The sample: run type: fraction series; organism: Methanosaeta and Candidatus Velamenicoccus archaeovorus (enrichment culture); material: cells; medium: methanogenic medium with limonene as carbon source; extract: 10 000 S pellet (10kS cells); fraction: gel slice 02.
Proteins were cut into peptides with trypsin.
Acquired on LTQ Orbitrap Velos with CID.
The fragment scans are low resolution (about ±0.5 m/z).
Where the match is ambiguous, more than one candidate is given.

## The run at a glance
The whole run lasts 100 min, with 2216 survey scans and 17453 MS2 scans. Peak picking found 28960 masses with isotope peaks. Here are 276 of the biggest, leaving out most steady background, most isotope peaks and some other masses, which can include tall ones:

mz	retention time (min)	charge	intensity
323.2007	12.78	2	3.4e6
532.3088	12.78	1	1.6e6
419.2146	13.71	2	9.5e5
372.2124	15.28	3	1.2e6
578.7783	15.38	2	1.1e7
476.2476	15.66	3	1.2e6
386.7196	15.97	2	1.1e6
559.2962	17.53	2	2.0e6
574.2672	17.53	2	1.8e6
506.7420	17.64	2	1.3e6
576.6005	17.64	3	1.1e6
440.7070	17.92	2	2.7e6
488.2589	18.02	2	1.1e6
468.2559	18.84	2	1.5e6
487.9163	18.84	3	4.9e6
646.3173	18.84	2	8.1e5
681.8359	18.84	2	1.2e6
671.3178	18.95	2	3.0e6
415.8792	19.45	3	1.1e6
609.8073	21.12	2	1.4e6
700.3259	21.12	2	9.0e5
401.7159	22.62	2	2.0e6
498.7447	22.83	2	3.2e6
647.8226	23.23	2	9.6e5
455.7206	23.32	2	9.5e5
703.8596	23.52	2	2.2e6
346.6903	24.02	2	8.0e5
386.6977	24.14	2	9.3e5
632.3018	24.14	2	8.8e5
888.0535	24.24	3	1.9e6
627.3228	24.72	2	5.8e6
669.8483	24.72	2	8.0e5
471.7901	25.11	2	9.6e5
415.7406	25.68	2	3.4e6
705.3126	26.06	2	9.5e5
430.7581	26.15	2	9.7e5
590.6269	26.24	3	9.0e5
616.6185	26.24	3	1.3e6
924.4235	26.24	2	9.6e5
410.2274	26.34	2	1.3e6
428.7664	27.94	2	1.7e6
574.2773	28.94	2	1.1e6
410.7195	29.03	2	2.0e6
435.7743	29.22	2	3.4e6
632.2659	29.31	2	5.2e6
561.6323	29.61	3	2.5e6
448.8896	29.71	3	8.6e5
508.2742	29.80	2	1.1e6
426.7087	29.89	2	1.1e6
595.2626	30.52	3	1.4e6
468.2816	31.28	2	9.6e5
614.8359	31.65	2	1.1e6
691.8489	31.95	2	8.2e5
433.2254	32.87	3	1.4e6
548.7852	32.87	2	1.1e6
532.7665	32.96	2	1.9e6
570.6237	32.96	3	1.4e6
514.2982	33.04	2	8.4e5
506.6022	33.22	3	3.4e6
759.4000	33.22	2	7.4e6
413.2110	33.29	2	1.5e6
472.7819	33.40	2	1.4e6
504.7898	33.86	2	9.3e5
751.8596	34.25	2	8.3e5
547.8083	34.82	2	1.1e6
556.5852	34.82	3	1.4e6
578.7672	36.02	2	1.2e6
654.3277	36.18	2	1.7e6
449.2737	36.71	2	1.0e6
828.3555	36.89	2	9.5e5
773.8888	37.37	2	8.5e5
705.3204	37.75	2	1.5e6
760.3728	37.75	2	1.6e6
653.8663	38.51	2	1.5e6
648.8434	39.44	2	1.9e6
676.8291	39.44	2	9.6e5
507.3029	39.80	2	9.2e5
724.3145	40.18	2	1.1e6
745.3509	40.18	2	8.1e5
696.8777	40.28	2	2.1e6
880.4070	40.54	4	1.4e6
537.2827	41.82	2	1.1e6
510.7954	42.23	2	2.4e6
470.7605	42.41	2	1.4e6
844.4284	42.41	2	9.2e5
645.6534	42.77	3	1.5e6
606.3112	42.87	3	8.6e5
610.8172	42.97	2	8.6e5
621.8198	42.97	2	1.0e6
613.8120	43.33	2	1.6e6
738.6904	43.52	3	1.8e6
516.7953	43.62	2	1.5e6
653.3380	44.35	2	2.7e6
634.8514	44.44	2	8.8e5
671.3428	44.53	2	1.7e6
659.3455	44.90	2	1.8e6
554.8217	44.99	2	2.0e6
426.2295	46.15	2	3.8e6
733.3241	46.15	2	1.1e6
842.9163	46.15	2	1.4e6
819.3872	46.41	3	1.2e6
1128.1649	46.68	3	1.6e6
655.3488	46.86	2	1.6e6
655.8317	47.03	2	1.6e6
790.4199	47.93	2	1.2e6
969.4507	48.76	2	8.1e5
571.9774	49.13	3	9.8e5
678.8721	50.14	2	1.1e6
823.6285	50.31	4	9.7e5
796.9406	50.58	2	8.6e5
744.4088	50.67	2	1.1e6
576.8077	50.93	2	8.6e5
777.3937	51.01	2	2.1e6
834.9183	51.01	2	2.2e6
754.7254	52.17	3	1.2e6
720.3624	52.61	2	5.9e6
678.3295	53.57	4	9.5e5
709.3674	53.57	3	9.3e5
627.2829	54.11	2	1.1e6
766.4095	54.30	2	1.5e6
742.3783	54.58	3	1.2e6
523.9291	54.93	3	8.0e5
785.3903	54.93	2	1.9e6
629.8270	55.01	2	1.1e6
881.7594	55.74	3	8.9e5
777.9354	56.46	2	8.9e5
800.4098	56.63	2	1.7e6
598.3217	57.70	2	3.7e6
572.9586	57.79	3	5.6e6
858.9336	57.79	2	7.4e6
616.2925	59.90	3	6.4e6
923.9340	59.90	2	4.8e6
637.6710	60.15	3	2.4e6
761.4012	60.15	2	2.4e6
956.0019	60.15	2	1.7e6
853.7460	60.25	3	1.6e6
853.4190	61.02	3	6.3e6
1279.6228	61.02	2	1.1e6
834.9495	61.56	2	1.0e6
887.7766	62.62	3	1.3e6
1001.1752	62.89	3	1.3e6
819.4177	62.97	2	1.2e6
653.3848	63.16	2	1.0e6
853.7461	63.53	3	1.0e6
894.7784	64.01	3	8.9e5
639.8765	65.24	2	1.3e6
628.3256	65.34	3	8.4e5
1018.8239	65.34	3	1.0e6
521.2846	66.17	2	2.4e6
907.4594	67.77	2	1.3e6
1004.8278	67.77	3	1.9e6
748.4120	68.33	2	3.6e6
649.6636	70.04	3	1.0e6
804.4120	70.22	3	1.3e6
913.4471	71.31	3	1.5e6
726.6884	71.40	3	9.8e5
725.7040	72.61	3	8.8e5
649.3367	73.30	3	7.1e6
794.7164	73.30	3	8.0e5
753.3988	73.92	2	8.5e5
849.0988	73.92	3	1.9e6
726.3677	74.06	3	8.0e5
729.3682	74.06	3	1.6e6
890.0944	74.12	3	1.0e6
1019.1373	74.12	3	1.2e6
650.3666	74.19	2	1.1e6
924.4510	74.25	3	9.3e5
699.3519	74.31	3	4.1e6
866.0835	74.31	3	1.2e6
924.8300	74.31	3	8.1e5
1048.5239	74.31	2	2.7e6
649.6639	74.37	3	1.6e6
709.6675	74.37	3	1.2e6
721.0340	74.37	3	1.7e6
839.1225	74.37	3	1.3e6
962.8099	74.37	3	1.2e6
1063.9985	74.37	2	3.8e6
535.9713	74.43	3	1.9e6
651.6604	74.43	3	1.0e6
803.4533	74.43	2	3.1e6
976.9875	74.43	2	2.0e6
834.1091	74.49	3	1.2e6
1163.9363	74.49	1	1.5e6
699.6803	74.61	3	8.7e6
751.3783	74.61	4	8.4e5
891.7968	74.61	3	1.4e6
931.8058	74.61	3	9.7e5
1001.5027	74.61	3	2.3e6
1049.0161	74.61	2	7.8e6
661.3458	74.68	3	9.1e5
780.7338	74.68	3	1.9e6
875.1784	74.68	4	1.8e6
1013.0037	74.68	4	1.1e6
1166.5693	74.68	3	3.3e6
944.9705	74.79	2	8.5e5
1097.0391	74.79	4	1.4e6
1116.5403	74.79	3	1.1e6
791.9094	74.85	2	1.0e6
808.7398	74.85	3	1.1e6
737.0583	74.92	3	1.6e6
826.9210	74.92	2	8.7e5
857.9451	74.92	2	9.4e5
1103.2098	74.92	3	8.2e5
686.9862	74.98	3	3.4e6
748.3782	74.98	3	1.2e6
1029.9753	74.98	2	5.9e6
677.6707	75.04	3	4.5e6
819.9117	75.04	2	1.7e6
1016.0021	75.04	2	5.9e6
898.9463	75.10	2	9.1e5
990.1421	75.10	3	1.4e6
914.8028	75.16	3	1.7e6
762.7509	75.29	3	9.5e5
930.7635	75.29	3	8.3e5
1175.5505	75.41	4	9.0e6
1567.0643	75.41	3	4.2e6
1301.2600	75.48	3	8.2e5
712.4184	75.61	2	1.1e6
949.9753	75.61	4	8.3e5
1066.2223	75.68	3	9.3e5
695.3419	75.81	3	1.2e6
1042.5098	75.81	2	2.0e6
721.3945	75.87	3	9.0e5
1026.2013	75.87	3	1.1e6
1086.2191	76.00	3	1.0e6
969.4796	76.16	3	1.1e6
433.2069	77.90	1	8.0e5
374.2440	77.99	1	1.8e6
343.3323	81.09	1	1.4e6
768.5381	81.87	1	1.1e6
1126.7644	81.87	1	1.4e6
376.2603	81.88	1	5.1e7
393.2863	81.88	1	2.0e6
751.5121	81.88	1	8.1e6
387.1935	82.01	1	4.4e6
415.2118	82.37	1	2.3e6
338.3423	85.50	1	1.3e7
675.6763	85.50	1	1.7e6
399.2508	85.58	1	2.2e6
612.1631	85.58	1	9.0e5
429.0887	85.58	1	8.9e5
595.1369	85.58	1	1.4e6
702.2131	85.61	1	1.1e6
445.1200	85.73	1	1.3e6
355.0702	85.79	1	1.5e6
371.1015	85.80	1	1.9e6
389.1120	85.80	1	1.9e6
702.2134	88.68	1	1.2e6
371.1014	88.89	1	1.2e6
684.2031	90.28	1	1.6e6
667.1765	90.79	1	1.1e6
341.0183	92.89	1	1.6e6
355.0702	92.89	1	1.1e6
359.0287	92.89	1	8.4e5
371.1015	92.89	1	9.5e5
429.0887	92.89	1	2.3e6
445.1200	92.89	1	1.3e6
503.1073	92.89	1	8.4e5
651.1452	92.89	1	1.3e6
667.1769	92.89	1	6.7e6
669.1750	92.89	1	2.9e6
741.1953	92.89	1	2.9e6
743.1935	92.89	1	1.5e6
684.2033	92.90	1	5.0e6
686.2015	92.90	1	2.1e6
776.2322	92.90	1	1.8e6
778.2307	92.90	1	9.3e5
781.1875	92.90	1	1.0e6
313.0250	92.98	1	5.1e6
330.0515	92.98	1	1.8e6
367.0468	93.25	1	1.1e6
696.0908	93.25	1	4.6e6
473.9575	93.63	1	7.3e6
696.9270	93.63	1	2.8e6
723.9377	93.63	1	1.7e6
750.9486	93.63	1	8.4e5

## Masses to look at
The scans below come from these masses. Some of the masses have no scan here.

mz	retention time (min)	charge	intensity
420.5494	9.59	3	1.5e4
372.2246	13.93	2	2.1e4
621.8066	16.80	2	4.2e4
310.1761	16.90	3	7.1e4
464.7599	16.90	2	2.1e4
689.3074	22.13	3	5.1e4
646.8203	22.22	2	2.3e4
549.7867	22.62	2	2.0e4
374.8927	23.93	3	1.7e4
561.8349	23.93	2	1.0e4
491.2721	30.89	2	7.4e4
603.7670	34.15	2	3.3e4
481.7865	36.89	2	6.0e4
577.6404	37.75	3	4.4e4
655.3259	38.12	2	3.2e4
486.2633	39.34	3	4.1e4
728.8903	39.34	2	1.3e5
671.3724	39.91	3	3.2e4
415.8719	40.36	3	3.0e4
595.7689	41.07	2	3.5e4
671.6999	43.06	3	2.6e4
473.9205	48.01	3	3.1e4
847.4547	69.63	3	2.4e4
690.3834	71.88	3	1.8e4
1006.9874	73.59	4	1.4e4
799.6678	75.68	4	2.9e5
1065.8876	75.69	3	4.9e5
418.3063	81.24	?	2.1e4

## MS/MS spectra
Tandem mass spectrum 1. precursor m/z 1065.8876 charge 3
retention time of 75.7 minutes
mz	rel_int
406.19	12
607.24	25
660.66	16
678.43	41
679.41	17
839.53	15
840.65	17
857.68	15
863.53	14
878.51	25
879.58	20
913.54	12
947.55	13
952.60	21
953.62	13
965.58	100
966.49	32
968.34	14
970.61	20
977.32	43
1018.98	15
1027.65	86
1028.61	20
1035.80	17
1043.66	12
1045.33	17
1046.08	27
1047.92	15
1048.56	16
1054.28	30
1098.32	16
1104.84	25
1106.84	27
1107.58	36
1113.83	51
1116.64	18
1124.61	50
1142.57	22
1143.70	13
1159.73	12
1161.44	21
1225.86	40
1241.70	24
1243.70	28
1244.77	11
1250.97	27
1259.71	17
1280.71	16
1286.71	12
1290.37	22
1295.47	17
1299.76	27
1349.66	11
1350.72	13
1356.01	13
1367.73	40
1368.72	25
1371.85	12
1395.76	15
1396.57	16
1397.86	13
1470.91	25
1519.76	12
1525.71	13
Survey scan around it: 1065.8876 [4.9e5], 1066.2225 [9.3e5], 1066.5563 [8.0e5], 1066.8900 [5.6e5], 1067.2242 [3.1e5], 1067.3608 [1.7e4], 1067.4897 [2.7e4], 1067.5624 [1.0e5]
Call: ITVATLEEITATQVTSGISDTVSSIANSSATK (0.90)
Fragment annotation:
965.58: y10+
1027.65: y21++
1113.83: y23++
1124.61: b11-H2O+
977.32: y20++
678.43: y7+
1225.86: y25-H2O++ or b12-H2O+
1367.73: y14+
966.49: y10+ 13C
1054.28: y22-H2O++
1243.70: b12+
878.51: y9+
607.24: y6+
1368.72: y14+ 13C
1470.91: b14+
1142.57: b11+
1290.37: y26-H2O++
952.60: b9-H2O+
970.61: b9+
1295.47: b26++
1259.71: b25++
679.41: y7+ 13C
1280.71: y13+
1395.76: b28++
839.53: b8-H2O+
863.53: y18++
1350.72: y14-NH3+
1143.70: b11+ 13C
953.62: b9-H2O+ 13C
947.55: y10-H2O+
1356.01: y27++
1371.85: b13+
406.19: y4+
1043.66: a10+
1159.73: b23++
1519.76: y16-H2O+
1244.77: b12+ 13C
1349.66: y14-H2O+

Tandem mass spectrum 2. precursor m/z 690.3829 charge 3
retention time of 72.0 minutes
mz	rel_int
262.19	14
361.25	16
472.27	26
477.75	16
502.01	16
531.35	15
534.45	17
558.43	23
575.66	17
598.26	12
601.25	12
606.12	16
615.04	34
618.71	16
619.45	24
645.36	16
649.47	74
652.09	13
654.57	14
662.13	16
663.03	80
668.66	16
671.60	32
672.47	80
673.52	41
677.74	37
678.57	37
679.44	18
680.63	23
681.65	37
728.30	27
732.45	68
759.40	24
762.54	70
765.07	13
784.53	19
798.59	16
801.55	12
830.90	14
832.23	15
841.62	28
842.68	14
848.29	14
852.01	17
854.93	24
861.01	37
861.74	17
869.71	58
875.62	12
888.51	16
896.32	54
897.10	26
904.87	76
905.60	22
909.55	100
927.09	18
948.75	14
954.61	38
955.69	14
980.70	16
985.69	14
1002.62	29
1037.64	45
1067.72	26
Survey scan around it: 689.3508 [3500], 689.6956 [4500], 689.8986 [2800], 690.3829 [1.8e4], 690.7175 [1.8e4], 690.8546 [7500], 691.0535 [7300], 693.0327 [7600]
Call: FLAPGEIILLNENNGLVSR (0.99)
Fragment annotation:
904.87: b17++ or y17++
869.71: y16++
954.61: b9+
615.04: y11++
671.60: y12++
1002.62: y9+
841.62: b8+
728.30: y13++ or b7+
1067.72: b10+
854.93: b16++
759.40: y7+
558.43: y10++
534.45: b10++
798.59: b15++
888.51: y8+
361.25: y3+
477.75: b9++
502.01: y9++
645.36: y6+
531.35: y5+
262.19: y2+
842.68: b8+ 13C
955.69: b9+ 13C

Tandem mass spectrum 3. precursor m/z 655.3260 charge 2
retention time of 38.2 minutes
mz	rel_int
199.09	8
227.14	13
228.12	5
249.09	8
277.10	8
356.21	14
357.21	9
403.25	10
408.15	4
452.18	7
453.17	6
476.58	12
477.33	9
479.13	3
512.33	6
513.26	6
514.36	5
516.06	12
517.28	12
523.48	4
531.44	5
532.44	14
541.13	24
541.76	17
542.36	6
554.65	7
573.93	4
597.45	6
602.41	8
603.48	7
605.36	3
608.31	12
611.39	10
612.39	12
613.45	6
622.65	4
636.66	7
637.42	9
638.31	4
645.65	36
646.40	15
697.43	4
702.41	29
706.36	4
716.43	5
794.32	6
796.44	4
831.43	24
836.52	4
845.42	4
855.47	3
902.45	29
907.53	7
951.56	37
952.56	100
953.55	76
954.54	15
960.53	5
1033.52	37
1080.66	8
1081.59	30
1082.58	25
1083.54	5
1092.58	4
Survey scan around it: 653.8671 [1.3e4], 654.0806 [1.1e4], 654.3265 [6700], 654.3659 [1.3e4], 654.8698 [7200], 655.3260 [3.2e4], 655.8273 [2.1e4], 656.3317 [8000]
Call: YLMAEGELGQAK (0.99)
Fragment annotation:
1033.52: y10+
702.41: y7+
902.45: y9+
831.43: y8+
517.28: y10++
608.31: b5+
403.25: y4+
277.10: b2+
249.09: a2+
907.53: b8+
794.32: b7+
408.15: b3+
573.93: y11++
1092.58: b10+
479.13: b4+

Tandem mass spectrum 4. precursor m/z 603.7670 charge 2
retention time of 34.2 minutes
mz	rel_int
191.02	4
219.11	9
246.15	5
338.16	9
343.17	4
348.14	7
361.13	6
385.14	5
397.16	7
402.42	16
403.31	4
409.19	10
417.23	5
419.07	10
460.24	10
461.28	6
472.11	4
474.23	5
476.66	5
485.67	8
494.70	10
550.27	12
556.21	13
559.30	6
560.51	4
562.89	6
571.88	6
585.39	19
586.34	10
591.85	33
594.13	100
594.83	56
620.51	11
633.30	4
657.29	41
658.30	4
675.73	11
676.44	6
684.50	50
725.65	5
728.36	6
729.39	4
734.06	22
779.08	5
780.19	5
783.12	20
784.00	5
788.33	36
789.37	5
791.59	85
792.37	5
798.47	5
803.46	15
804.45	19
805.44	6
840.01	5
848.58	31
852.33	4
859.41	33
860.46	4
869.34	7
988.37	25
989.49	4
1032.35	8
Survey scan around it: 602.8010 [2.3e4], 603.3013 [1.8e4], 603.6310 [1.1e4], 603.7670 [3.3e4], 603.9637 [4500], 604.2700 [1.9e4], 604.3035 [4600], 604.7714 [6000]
Call: FAEAMTM(+15.99)AYR (0.99)
Fragment annotation:
594.83: precursor-H2O++
657.29: y5+
788.33: y6+
859.41: y7+
988.37: y8+
556.21: y4+
550.27: b5+
494.70: y8++
419.07: b4+
409.19: y3+
219.11: b2+
338.16: y2+
1032.35: b9+
348.14: b3+
869.34: b8+
789.37: y6+ 13C
658.30: y5+ 13C
989.49: y8+ 13C
860.46: y7+ 13C
191.02: a2+
633.30: b6-H2O+

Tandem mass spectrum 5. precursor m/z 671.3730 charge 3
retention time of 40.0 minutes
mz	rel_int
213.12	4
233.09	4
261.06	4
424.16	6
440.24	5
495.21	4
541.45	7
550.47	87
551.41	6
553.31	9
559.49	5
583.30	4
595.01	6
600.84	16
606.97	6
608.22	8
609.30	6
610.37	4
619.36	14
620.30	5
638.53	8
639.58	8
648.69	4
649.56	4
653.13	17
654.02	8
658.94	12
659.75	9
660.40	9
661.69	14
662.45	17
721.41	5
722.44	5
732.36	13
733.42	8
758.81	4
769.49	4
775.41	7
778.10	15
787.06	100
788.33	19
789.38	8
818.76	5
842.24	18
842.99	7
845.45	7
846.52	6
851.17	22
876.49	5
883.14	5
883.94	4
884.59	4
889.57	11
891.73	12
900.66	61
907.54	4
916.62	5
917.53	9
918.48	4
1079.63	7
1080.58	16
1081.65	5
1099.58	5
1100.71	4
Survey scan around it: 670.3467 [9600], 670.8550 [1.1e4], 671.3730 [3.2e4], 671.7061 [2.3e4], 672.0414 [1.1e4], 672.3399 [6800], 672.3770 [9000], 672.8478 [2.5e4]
Call: VIVQPEKINDTDTTVLAR (0.99)
Fragment annotation:
787.06: y14++
900.66: y16++
851.17: y15++
600.84: y16+++ or y11-H2O++
778.10: b14++ or y14-H2O++
619.36: b11++
891.73: y16-H2O++
889.57: b8-H2O+
660.40: y6+
553.31: y10++
775.41: y7+
559.49: y5+
876.49: y8+
440.24: b4+
907.54: b8+
213.12: b2+

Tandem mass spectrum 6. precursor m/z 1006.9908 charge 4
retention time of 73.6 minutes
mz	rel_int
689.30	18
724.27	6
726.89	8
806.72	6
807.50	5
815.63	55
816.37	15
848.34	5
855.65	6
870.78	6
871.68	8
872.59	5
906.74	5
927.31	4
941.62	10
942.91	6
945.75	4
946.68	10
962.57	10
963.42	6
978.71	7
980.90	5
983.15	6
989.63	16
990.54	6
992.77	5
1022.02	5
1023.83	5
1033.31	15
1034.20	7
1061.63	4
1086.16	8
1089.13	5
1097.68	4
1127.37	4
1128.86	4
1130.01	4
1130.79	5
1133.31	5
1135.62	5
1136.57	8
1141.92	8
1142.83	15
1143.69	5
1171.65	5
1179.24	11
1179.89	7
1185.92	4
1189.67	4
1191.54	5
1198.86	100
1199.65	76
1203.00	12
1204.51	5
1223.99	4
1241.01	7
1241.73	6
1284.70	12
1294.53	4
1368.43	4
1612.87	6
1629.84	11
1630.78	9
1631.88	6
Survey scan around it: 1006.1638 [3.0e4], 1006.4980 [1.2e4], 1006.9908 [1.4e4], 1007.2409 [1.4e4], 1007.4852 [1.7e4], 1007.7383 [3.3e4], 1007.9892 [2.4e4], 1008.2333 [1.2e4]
Call: GILFHDYTVDDHGVVAAANC(+71.04)IIPTNQNINNLEADMR (0.80); something else (0.20)
Fragment annotation:
1198.86: b22++
815.63: y14++
989.63: b19-H2O++
1284.70: b35+++
1629.84: y14+
1179.24: y21++
962.57: y8+
941.62: b18++
1630.78: y14+ 13C
963.42: y8+ 13C
1171.65: y10-H2O+
848.34: y7+

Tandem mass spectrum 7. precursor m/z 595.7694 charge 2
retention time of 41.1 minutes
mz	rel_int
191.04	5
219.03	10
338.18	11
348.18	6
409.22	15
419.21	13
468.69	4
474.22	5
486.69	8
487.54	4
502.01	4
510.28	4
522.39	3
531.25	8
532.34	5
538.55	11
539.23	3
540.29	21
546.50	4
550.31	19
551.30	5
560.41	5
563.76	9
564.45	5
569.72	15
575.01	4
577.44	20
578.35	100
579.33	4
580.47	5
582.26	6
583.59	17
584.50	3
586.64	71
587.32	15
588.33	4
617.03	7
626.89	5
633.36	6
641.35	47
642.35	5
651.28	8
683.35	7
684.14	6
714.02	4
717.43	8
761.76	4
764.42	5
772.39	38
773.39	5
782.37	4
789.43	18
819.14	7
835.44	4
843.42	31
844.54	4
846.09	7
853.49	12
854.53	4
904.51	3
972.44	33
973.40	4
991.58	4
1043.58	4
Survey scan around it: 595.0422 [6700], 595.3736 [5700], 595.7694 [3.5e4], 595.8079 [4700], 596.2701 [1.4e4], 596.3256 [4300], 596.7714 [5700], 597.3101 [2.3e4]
Compared with scan 4, this peptide measures about 16.00 Da lighter. The peaks in common include scan 4's b2+, b3+, b4+, b5+, y2+ and y3+. Moved by the same mass: that scan's b8+ to 853.49, y4+ to 540.29, y5+ to 641.35, y6+ to 772.39, y7+ to 843.42.
Call: FAEAMTMAYR (0.99)
Fragment annotation:
586.64: precursor-H2O++
641.35: y5+
772.39: y6+
972.44: y8+
843.42: y7+
540.29: y4+
550.31: b5+
409.22: y3+
419.21: b4+
853.49: b8+
338.18: y2+
219.03: b2+
486.69: y8++
651.28: b6+
348.18: b3+
633.36: b6-H2O+
551.30: b5+ 13C
773.39: y6+ 13C
191.04: a2+
764.42: b7-H2O+
642.35: y5+ 13C
835.44: b8-H2O+
782.37: b7+
854.53: b8+ 13C
973.40: y8+ 13C
1043.58: y9+
844.54: y7+ 13C

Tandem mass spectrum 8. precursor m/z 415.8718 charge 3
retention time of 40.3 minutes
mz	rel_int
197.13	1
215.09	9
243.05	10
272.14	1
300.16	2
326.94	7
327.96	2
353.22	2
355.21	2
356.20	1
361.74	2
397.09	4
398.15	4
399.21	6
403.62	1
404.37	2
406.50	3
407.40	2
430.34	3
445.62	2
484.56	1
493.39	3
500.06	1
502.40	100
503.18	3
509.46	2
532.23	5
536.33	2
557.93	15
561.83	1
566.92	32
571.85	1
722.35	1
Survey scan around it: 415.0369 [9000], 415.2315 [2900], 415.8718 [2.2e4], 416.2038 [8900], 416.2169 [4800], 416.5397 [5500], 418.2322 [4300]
Call: LEGSHWDFVR (0.99)
Fragment annotation:
502.40: y8++
566.92: y9++
557.93: y9-H2O++
243.05: b2+
215.09: a2+
493.39: y8-H2O++
430.34: y6++

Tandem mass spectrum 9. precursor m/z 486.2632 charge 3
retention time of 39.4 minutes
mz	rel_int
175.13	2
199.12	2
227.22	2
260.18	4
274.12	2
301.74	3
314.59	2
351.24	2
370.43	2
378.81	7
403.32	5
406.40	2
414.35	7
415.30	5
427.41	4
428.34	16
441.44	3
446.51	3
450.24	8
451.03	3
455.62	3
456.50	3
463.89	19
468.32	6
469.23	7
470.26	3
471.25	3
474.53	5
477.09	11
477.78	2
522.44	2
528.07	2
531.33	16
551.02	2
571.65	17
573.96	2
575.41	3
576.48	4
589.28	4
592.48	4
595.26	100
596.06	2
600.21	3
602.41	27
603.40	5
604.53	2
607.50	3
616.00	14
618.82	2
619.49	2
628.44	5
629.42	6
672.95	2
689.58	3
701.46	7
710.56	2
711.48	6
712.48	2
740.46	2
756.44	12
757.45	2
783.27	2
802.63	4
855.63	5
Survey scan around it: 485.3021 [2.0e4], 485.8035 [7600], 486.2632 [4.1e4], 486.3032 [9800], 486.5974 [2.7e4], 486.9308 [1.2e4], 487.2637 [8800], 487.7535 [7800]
Call: LIDSAQQVAQEVR (0.99)
Fragment annotation:
602.41: y5+
463.89: b9++
428.34: b8++
531.33: y4+
616.00: y11++
756.44: b7+
701.46: y6+
628.44: b6+
603.40: y5+ 13C
403.32: y3+
855.63: b8+
351.24: y6++
227.22: b2+
175.13: y1+
757.45: b7+ 13C

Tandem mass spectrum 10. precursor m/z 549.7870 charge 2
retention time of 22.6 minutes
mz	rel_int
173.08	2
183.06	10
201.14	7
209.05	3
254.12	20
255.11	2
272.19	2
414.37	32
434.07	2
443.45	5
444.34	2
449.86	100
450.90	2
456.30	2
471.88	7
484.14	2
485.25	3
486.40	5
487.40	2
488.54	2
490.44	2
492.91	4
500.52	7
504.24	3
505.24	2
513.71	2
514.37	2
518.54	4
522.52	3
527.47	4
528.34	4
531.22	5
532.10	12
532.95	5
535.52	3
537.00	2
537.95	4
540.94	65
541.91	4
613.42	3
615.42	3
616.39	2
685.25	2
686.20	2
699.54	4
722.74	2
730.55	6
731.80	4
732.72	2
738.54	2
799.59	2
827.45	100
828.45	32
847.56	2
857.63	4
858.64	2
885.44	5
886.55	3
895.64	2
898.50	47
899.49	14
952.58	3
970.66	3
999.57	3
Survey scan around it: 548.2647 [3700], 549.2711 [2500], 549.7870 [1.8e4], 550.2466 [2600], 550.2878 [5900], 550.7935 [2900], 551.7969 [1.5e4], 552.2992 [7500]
Call: VTAPDEPIEK (0.99)
Fragment annotation:
449.86: y8++
827.45: y7+
540.94: precursor-H2O++
898.50: y8+
414.37: y7++
828.45: y7+ 13C
254.12: b3-H2O+
899.49: y8+ 13C
183.06: b2-H2O+
201.14: b2+
730.55: y6+
486.40: y4+
615.42: y5+
613.42: b6+
999.57: y9+
952.58: b9+
272.19: b3+
484.14: b5+
487.40: y4+ 13C
616.39: y5+ 13C

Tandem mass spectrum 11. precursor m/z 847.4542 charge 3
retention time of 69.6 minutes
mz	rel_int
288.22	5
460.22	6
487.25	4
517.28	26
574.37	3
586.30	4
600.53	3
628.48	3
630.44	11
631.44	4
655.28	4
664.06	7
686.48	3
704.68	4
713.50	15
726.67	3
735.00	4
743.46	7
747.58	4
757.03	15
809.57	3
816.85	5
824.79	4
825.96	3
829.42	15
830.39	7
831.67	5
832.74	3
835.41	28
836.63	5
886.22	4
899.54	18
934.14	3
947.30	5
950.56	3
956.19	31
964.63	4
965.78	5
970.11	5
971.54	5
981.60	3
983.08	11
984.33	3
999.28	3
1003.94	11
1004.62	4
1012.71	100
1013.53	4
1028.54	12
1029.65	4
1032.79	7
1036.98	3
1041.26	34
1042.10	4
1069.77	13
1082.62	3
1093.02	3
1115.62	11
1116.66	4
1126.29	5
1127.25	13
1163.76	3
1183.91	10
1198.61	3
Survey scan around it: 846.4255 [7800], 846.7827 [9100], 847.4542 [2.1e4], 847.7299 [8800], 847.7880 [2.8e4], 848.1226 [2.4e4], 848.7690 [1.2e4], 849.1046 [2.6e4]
Call: NLVRPFADGEVGAVSGDLILGGDLR (0.99)
Fragment annotation:
1012.71: b20++
1041.26: b21++
956.19: b19++
517.28: y5+
899.54: b18++
757.03: b15++
713.50: b14++
1069.77: b22++
1127.25: b23++
1028.54: y10+
630.44: y6+
1115.62: y11+
1003.94: b20-H2O++ or b20-NH3++
1183.91: b24++
743.46: y7+
460.22: y4+
288.22: y2+
971.54: y9+
1116.66: y11+ 13C
631.44: y6+ 13C
1198.61: b11+
628.48: b12++

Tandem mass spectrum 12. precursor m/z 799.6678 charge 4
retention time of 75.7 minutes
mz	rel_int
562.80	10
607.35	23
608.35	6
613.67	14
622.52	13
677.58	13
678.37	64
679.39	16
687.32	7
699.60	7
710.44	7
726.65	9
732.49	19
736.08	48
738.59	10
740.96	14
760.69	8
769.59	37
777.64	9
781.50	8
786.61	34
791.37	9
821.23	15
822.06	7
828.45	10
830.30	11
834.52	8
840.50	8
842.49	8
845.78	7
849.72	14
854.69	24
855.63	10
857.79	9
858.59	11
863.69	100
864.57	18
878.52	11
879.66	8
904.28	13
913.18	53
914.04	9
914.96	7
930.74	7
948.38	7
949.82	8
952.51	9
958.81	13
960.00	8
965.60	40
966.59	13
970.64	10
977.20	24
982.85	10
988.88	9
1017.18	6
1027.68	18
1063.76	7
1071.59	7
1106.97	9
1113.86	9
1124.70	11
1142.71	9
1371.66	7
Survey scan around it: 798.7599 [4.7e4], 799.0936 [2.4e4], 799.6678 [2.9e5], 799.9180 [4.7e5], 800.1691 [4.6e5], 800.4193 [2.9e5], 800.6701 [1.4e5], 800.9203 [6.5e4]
Same neutral mass as scan 1, in a different charge state and at about the same time. Recurring here: that scan's y6+, y7+, y9+, y10+, y18++, y20++, y21++ and y23++.
Call: ITVATLEEITATQVTSGISDTVSSIANSSATK (0.90)
Fragment annotation:
863.69: y18++
678.37: y7+
913.18: y19++
736.08: b14++
965.60: y10+
769.59: y16++
786.61: b15++
977.20: y20++
607.35: y6+
1027.68: y21++
679.39: y7+ 13C
740.96: y15++
849.72: b17-H2O++
958.81: b19++
966.59: y10+ 13C
878.52: y9+
858.59: b17++
830.30: b16++
1124.70: b11-H2O+
970.64: b9+
952.51: b9-H2O+
791.37: y8+
1113.86: y23++
1142.71: b11+
879.66: y9+ 13C
1071.59: b10+
1371.66: b13+
710.44: b7-H2O+
608.35: y6+ 13C

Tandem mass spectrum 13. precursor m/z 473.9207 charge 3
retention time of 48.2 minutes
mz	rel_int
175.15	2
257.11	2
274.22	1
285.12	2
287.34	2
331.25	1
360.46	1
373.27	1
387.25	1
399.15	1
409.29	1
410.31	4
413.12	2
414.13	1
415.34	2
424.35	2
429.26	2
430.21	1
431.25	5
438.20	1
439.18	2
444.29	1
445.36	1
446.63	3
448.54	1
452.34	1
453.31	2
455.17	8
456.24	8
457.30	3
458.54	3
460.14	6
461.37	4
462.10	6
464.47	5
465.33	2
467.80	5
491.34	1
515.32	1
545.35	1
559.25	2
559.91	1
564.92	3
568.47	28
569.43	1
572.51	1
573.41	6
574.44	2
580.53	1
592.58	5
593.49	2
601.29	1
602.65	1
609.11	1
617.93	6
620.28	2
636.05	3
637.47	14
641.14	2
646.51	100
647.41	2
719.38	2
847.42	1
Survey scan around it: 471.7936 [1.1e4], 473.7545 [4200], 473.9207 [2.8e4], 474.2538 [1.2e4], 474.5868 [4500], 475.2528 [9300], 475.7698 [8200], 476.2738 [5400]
Call: GAGVDKDGFLEALK (0.99)
Fragment annotation:
646.51: y12++
568.47: y10++
637.47: b13++ or y12-H2O++
455.17: y13+++
617.93: y11++
573.41: y5+
460.14: y4+
446.63: y8++
424.35: b9++
415.34: b9-H2O++
287.34: y5++
574.44: y5+ 13C

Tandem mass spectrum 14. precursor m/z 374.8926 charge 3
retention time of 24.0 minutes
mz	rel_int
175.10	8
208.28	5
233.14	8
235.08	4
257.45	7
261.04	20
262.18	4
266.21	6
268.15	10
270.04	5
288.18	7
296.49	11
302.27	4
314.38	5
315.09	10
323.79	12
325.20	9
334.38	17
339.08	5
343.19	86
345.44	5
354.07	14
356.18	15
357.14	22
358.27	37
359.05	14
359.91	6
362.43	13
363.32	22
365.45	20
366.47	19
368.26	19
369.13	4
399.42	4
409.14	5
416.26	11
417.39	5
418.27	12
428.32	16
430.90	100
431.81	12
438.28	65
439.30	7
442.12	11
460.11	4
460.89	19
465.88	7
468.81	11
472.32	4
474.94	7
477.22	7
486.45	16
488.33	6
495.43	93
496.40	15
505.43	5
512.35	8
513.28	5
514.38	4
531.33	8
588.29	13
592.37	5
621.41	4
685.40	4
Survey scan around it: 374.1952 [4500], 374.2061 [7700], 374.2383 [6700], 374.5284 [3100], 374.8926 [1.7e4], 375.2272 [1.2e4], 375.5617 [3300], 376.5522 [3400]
Call: KPVIPGDQLR (0.99)
Fragment annotation:
343.19: y6++
438.28: b4+
354.07: b7++
588.29: y5+
418.27: b8++
416.26: y3+
268.15: b5++
325.20: b3+
531.33: y4+
175.10: y1+
474.94: b9++
288.18: y2+
439.30: b4+ 13C
592.37: b6+
685.40: y6+

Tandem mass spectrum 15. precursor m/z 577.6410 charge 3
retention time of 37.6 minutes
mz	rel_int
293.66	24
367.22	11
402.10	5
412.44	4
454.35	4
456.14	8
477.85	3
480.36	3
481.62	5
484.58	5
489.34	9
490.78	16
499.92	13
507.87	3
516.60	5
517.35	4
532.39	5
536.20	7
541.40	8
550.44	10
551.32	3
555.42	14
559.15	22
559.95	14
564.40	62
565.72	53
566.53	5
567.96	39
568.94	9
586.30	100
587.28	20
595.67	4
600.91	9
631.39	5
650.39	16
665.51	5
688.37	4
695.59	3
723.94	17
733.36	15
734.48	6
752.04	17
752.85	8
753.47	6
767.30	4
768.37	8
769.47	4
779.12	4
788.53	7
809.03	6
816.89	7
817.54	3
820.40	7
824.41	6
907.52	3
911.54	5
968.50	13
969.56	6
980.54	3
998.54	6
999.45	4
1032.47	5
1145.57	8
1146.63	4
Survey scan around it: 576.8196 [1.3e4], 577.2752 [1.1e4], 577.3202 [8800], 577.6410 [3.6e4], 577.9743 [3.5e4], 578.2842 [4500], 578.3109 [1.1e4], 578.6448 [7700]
Call: LIKGEPDASSFPSGGIR (0.99)
Fragment annotation:
586.30: y6+
564.40: b11-H2O++
293.66: y6++
587.28: y6+ 13C
490.78: b10-H2O++
733.36: y7+
499.92: b10++
367.22: y7++
489.34: y5+
1145.57: b11+
541.40: b5+
456.14: b9++
820.40: y8+
734.48: y7+ 13C
824.41: b8+
753.47: b7+
998.54: b10+
665.51: b13++
911.54: b9+
999.45: b10+ 13C
779.12: b16++
454.35: y9++
1146.63: b11+ 13C
980.54: b10-H2O+
907.52: y9+

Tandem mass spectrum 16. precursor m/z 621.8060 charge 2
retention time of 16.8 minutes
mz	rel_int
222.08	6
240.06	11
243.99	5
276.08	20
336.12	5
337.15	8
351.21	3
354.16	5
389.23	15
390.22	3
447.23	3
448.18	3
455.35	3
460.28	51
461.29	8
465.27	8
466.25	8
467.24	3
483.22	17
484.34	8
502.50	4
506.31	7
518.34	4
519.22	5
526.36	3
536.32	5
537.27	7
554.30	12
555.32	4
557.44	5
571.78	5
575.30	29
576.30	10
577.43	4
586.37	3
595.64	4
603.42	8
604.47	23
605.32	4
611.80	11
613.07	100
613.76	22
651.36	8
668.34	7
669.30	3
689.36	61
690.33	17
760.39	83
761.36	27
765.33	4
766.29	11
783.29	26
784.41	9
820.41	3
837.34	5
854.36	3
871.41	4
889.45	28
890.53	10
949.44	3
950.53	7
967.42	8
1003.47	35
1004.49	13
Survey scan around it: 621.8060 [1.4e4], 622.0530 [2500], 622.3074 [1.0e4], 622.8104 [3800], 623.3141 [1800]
Call: (-17.03)-QKNEANDAITR (0.99)
Fragment annotation:
613.07: precursor-H2O++
760.39: y7+
689.36: y6+
460.28: y4+
1003.47: y9+
575.30: y5+
889.45: y8+
761.36: y7+ 13C
783.29: b7+
613.76: precursor-NH3++
276.08: y2+
483.22: b4+
690.33: y6+ 13C
389.23: y3+
1004.49: y9+ 13C
554.30: b5+
240.06: b2+
766.29: b7-NH3+
890.53: y8+ 13C
576.30: y5+ 13C
784.41: b7+ 13C
465.27: b4-H2O+
651.36: b6-NH3+
967.42: b9+
461.29: y4+ 13C
337.15: b3-NH3+
537.27: b5-NH3+
668.34: b6+
222.08: b2-H2O+
536.32: b5-H2O+
336.12: b3-H2O+
837.34: b8-NH3+
354.16: b3+
555.32: b5+ 13C
765.33: b7-H2O+
871.41: y8-H2O+
390.22: y3+ 13C
669.30: b6+ 13C
854.36: b8+
949.44: b9-H2O+

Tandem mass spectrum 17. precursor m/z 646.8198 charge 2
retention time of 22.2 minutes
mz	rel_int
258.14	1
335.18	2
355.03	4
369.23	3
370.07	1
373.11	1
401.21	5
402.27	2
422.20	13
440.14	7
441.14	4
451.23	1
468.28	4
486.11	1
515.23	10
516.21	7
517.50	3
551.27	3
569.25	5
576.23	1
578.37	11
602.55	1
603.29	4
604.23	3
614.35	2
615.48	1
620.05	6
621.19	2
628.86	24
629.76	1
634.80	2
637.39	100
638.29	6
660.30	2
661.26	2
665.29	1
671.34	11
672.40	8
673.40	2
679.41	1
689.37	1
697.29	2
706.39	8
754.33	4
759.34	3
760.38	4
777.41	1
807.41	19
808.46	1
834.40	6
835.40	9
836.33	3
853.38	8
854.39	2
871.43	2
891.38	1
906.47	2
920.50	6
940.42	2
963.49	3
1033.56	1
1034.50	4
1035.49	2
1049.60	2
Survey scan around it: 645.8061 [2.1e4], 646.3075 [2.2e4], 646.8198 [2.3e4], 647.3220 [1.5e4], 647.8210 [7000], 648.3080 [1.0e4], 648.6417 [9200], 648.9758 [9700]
Call: ENELTQGVSSTK (0.99)
Fragment annotation:
637.39: precursor-H2O++
807.41: y8+
422.20: y4+
578.37: y6+
706.39: y7+
853.38: b8-H2O+
920.50: y9+
569.25: b5-H2O+
468.28: b4-H2O+
754.33: b7-H2O+
355.03: b3-H2O+
871.43: b8+
1049.60: y10+
335.18: y3+
808.46: y8+ 13C

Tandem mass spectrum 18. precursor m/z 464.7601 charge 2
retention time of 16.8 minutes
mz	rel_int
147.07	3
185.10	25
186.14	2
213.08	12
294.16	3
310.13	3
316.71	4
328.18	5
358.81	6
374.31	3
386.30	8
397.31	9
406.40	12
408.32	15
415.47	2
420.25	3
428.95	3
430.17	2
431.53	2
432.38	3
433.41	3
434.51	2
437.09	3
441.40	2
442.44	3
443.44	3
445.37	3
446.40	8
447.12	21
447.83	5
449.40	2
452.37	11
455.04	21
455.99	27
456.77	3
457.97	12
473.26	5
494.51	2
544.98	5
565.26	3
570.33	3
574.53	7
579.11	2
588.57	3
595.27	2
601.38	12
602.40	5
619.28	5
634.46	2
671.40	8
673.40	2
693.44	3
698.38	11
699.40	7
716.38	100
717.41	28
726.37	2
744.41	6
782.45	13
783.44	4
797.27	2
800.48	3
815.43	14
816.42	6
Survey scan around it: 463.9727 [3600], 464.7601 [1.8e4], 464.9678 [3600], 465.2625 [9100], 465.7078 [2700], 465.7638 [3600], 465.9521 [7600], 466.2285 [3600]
Call: LVDKYYK (0.99)
Fragment annotation:
716.38: y5+
717.41: y5+ 13C
455.99: precursor-H2O++
185.10: a2+
408.32: y6++
815.43: y6+
782.45: b6+
213.08: b2+
601.38: y4+
698.38: y5-H2O+
816.42: y6+ 13C
473.26: y3+
328.18: b3+
619.28: b5+
783.44: b6+ 13C
147.07: y1+

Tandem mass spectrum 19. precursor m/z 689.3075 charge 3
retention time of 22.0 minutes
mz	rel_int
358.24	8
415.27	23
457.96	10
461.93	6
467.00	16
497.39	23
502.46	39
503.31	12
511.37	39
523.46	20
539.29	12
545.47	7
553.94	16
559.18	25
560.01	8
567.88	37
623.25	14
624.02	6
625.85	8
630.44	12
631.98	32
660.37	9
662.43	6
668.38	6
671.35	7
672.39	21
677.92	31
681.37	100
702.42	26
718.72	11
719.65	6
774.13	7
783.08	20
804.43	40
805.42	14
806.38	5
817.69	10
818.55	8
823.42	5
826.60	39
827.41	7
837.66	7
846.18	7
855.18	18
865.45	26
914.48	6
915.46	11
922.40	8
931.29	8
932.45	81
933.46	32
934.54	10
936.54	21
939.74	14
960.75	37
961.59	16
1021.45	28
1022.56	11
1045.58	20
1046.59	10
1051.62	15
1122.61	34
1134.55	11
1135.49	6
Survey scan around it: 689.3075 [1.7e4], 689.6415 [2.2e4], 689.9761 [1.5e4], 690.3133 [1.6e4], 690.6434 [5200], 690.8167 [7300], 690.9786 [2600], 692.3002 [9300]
Call: unassigned

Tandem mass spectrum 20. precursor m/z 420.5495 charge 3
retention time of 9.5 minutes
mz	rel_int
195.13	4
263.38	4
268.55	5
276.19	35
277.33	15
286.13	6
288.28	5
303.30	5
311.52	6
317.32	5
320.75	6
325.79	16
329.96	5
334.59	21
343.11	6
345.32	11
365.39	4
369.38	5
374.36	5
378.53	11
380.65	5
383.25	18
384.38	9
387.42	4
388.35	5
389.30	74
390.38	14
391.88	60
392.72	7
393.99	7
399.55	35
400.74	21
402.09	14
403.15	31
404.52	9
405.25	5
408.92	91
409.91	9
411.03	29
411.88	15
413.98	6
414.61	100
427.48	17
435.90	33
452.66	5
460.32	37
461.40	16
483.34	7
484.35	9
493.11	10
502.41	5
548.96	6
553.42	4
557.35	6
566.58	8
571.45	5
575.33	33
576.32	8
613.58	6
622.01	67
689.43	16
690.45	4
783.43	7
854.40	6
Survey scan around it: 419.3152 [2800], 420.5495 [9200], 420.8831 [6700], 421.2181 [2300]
Compared with scan 16, the neutral mass is about 17.03 Da heavier. The peaks in common include scan 16's y2+, y3+, y4+, y5+ and y6+. Shifted by that mass: that scan's b5+ to 571.45.
Call: QKNEANDAITR (0.99)
Fragment annotation:
414.61: precursor-H2O+++
389.30: y3+
391.88: b7-H2O++
460.32: y4+
276.19: y2+
575.33: y5+
689.43: y6+
390.38: y3+ 13C
345.32: y6++
576.32: y5+ 13C
566.58: y10++
854.40: b8-NH3+
286.13: b5++
288.28: y5++
502.41: y9++
571.45: b5+
380.65: y7++
195.13: y3++
690.45: y6+ 13C

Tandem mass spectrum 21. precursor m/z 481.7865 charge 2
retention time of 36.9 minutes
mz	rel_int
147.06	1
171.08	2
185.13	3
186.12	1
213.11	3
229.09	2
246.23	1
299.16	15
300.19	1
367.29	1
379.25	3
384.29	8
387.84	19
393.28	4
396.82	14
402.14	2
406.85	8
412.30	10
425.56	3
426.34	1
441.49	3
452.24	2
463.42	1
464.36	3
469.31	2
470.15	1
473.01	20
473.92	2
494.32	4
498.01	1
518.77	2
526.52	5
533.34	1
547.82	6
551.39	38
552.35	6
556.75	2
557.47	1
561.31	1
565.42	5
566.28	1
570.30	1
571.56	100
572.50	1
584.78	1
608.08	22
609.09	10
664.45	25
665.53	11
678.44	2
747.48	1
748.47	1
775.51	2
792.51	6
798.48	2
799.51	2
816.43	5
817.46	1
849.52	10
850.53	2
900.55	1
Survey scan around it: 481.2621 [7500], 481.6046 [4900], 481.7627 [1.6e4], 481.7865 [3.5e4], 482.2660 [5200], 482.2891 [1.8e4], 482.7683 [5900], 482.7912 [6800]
Call: LGQIGTFVK (0.99)
Fragment annotation:
551.39: y5+
664.45: y6+
473.01: precursor-H2O++
387.84: y7-H2O++
299.16: b3+
396.82: y7++
665.53: y6+ 13C
849.52: y8+
412.30: b4+
384.29: a4+
792.51: y7+
816.43: b8+
494.32: y4+
393.28: y3+
469.31: b5+
850.53: y8+ 13C
817.46: b8+ 13C

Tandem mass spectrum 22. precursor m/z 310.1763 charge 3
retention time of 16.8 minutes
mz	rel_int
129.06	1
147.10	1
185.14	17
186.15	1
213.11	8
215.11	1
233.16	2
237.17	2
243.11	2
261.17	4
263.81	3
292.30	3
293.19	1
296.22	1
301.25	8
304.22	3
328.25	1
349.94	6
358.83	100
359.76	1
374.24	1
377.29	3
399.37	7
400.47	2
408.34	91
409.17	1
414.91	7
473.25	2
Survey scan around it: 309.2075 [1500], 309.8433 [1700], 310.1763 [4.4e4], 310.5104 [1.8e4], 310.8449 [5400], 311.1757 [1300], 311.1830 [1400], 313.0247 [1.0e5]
Call: LVDKYYK (0.99)
Fragment annotation:
358.83: y5++
408.34: y6++
185.14: a2+
213.11: b2+
237.17: y3++

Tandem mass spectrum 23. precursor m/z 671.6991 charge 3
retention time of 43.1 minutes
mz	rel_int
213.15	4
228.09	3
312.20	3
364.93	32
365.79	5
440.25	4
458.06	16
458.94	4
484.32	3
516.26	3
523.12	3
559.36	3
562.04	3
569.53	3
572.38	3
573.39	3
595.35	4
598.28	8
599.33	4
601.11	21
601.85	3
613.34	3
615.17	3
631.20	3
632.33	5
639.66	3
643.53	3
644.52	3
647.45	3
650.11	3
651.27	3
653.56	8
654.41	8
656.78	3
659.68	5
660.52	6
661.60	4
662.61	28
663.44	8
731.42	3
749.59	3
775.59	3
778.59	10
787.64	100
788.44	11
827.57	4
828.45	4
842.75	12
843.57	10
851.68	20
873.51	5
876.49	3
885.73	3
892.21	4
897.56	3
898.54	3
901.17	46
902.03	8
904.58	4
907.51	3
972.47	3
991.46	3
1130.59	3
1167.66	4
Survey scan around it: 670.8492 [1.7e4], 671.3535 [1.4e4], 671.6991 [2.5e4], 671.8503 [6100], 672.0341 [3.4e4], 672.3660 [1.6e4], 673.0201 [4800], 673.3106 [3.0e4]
Compared with scan 5, the neutral mass is about 0.98 Da heavier. The peaks in common include that scan's b2+, b8+, y5+, y6+ and y8+.
Call: VIVQPEKIN(+0.98)DTDTTVLAR (0.95)
Fragment annotation:
787.64: y14++
901.17: y16++
601.11: y16+++
851.68: y15++
458.06: y4+
842.75: y15-H2O++ or y15-NH3++
778.59: b14++ or y14-H2O++
660.52: y6+
458.94: y4+ 13C
213.15: b2+
569.53: b10++
876.49: y8+
991.46: y9+
312.20: b3+
559.36: y5+
228.09: y2-H2O+
907.51: b8+

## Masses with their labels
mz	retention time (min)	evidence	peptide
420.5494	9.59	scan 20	QKNEANDAITR
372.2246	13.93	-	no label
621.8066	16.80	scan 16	(-17.03)-QKNEANDAITR
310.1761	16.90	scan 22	LVDKYYK
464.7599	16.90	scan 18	LVDKYYK
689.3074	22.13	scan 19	no label
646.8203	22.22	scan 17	ENELTQGVSSTK
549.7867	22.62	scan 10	VTAPDEPIEK
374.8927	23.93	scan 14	KPVIPGDQLR
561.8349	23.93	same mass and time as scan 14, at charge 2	KPVIPGDQLR
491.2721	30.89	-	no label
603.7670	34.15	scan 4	FAEAMTM(+15.99)AYR
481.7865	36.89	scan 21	LGQIGTFVK
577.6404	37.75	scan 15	LIKGEPDASSFPSGGIR
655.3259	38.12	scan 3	YLMAEGELGQAK
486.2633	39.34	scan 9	LIDSAQQVAQEVR
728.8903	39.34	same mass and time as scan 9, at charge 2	LIDSAQQVAQEVR
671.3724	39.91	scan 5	VIVQPEKINDTDTTVLAR
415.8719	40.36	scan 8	LEGSHWDFVR
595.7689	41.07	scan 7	FAEAMTMAYR
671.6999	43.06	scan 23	VIVQPEKIN(+0.98)DTDTTVLAR
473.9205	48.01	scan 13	GAGVDKDGFLEALK
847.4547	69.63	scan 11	NLVRPFADGEVGAVSGDLILGGDLR
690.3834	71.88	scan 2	FLAPGEIILLNENNGLVSR
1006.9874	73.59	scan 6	GILFHDYTVDDHGVVAAANC(+71.04)IIPTNQNINNLEADMR (uncertain)
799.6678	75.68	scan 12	ITVATLEEITATQVTSGISDTVSSIANSSATK
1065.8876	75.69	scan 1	ITVATLEEITATQVTSGISDTVSSIANSSATK
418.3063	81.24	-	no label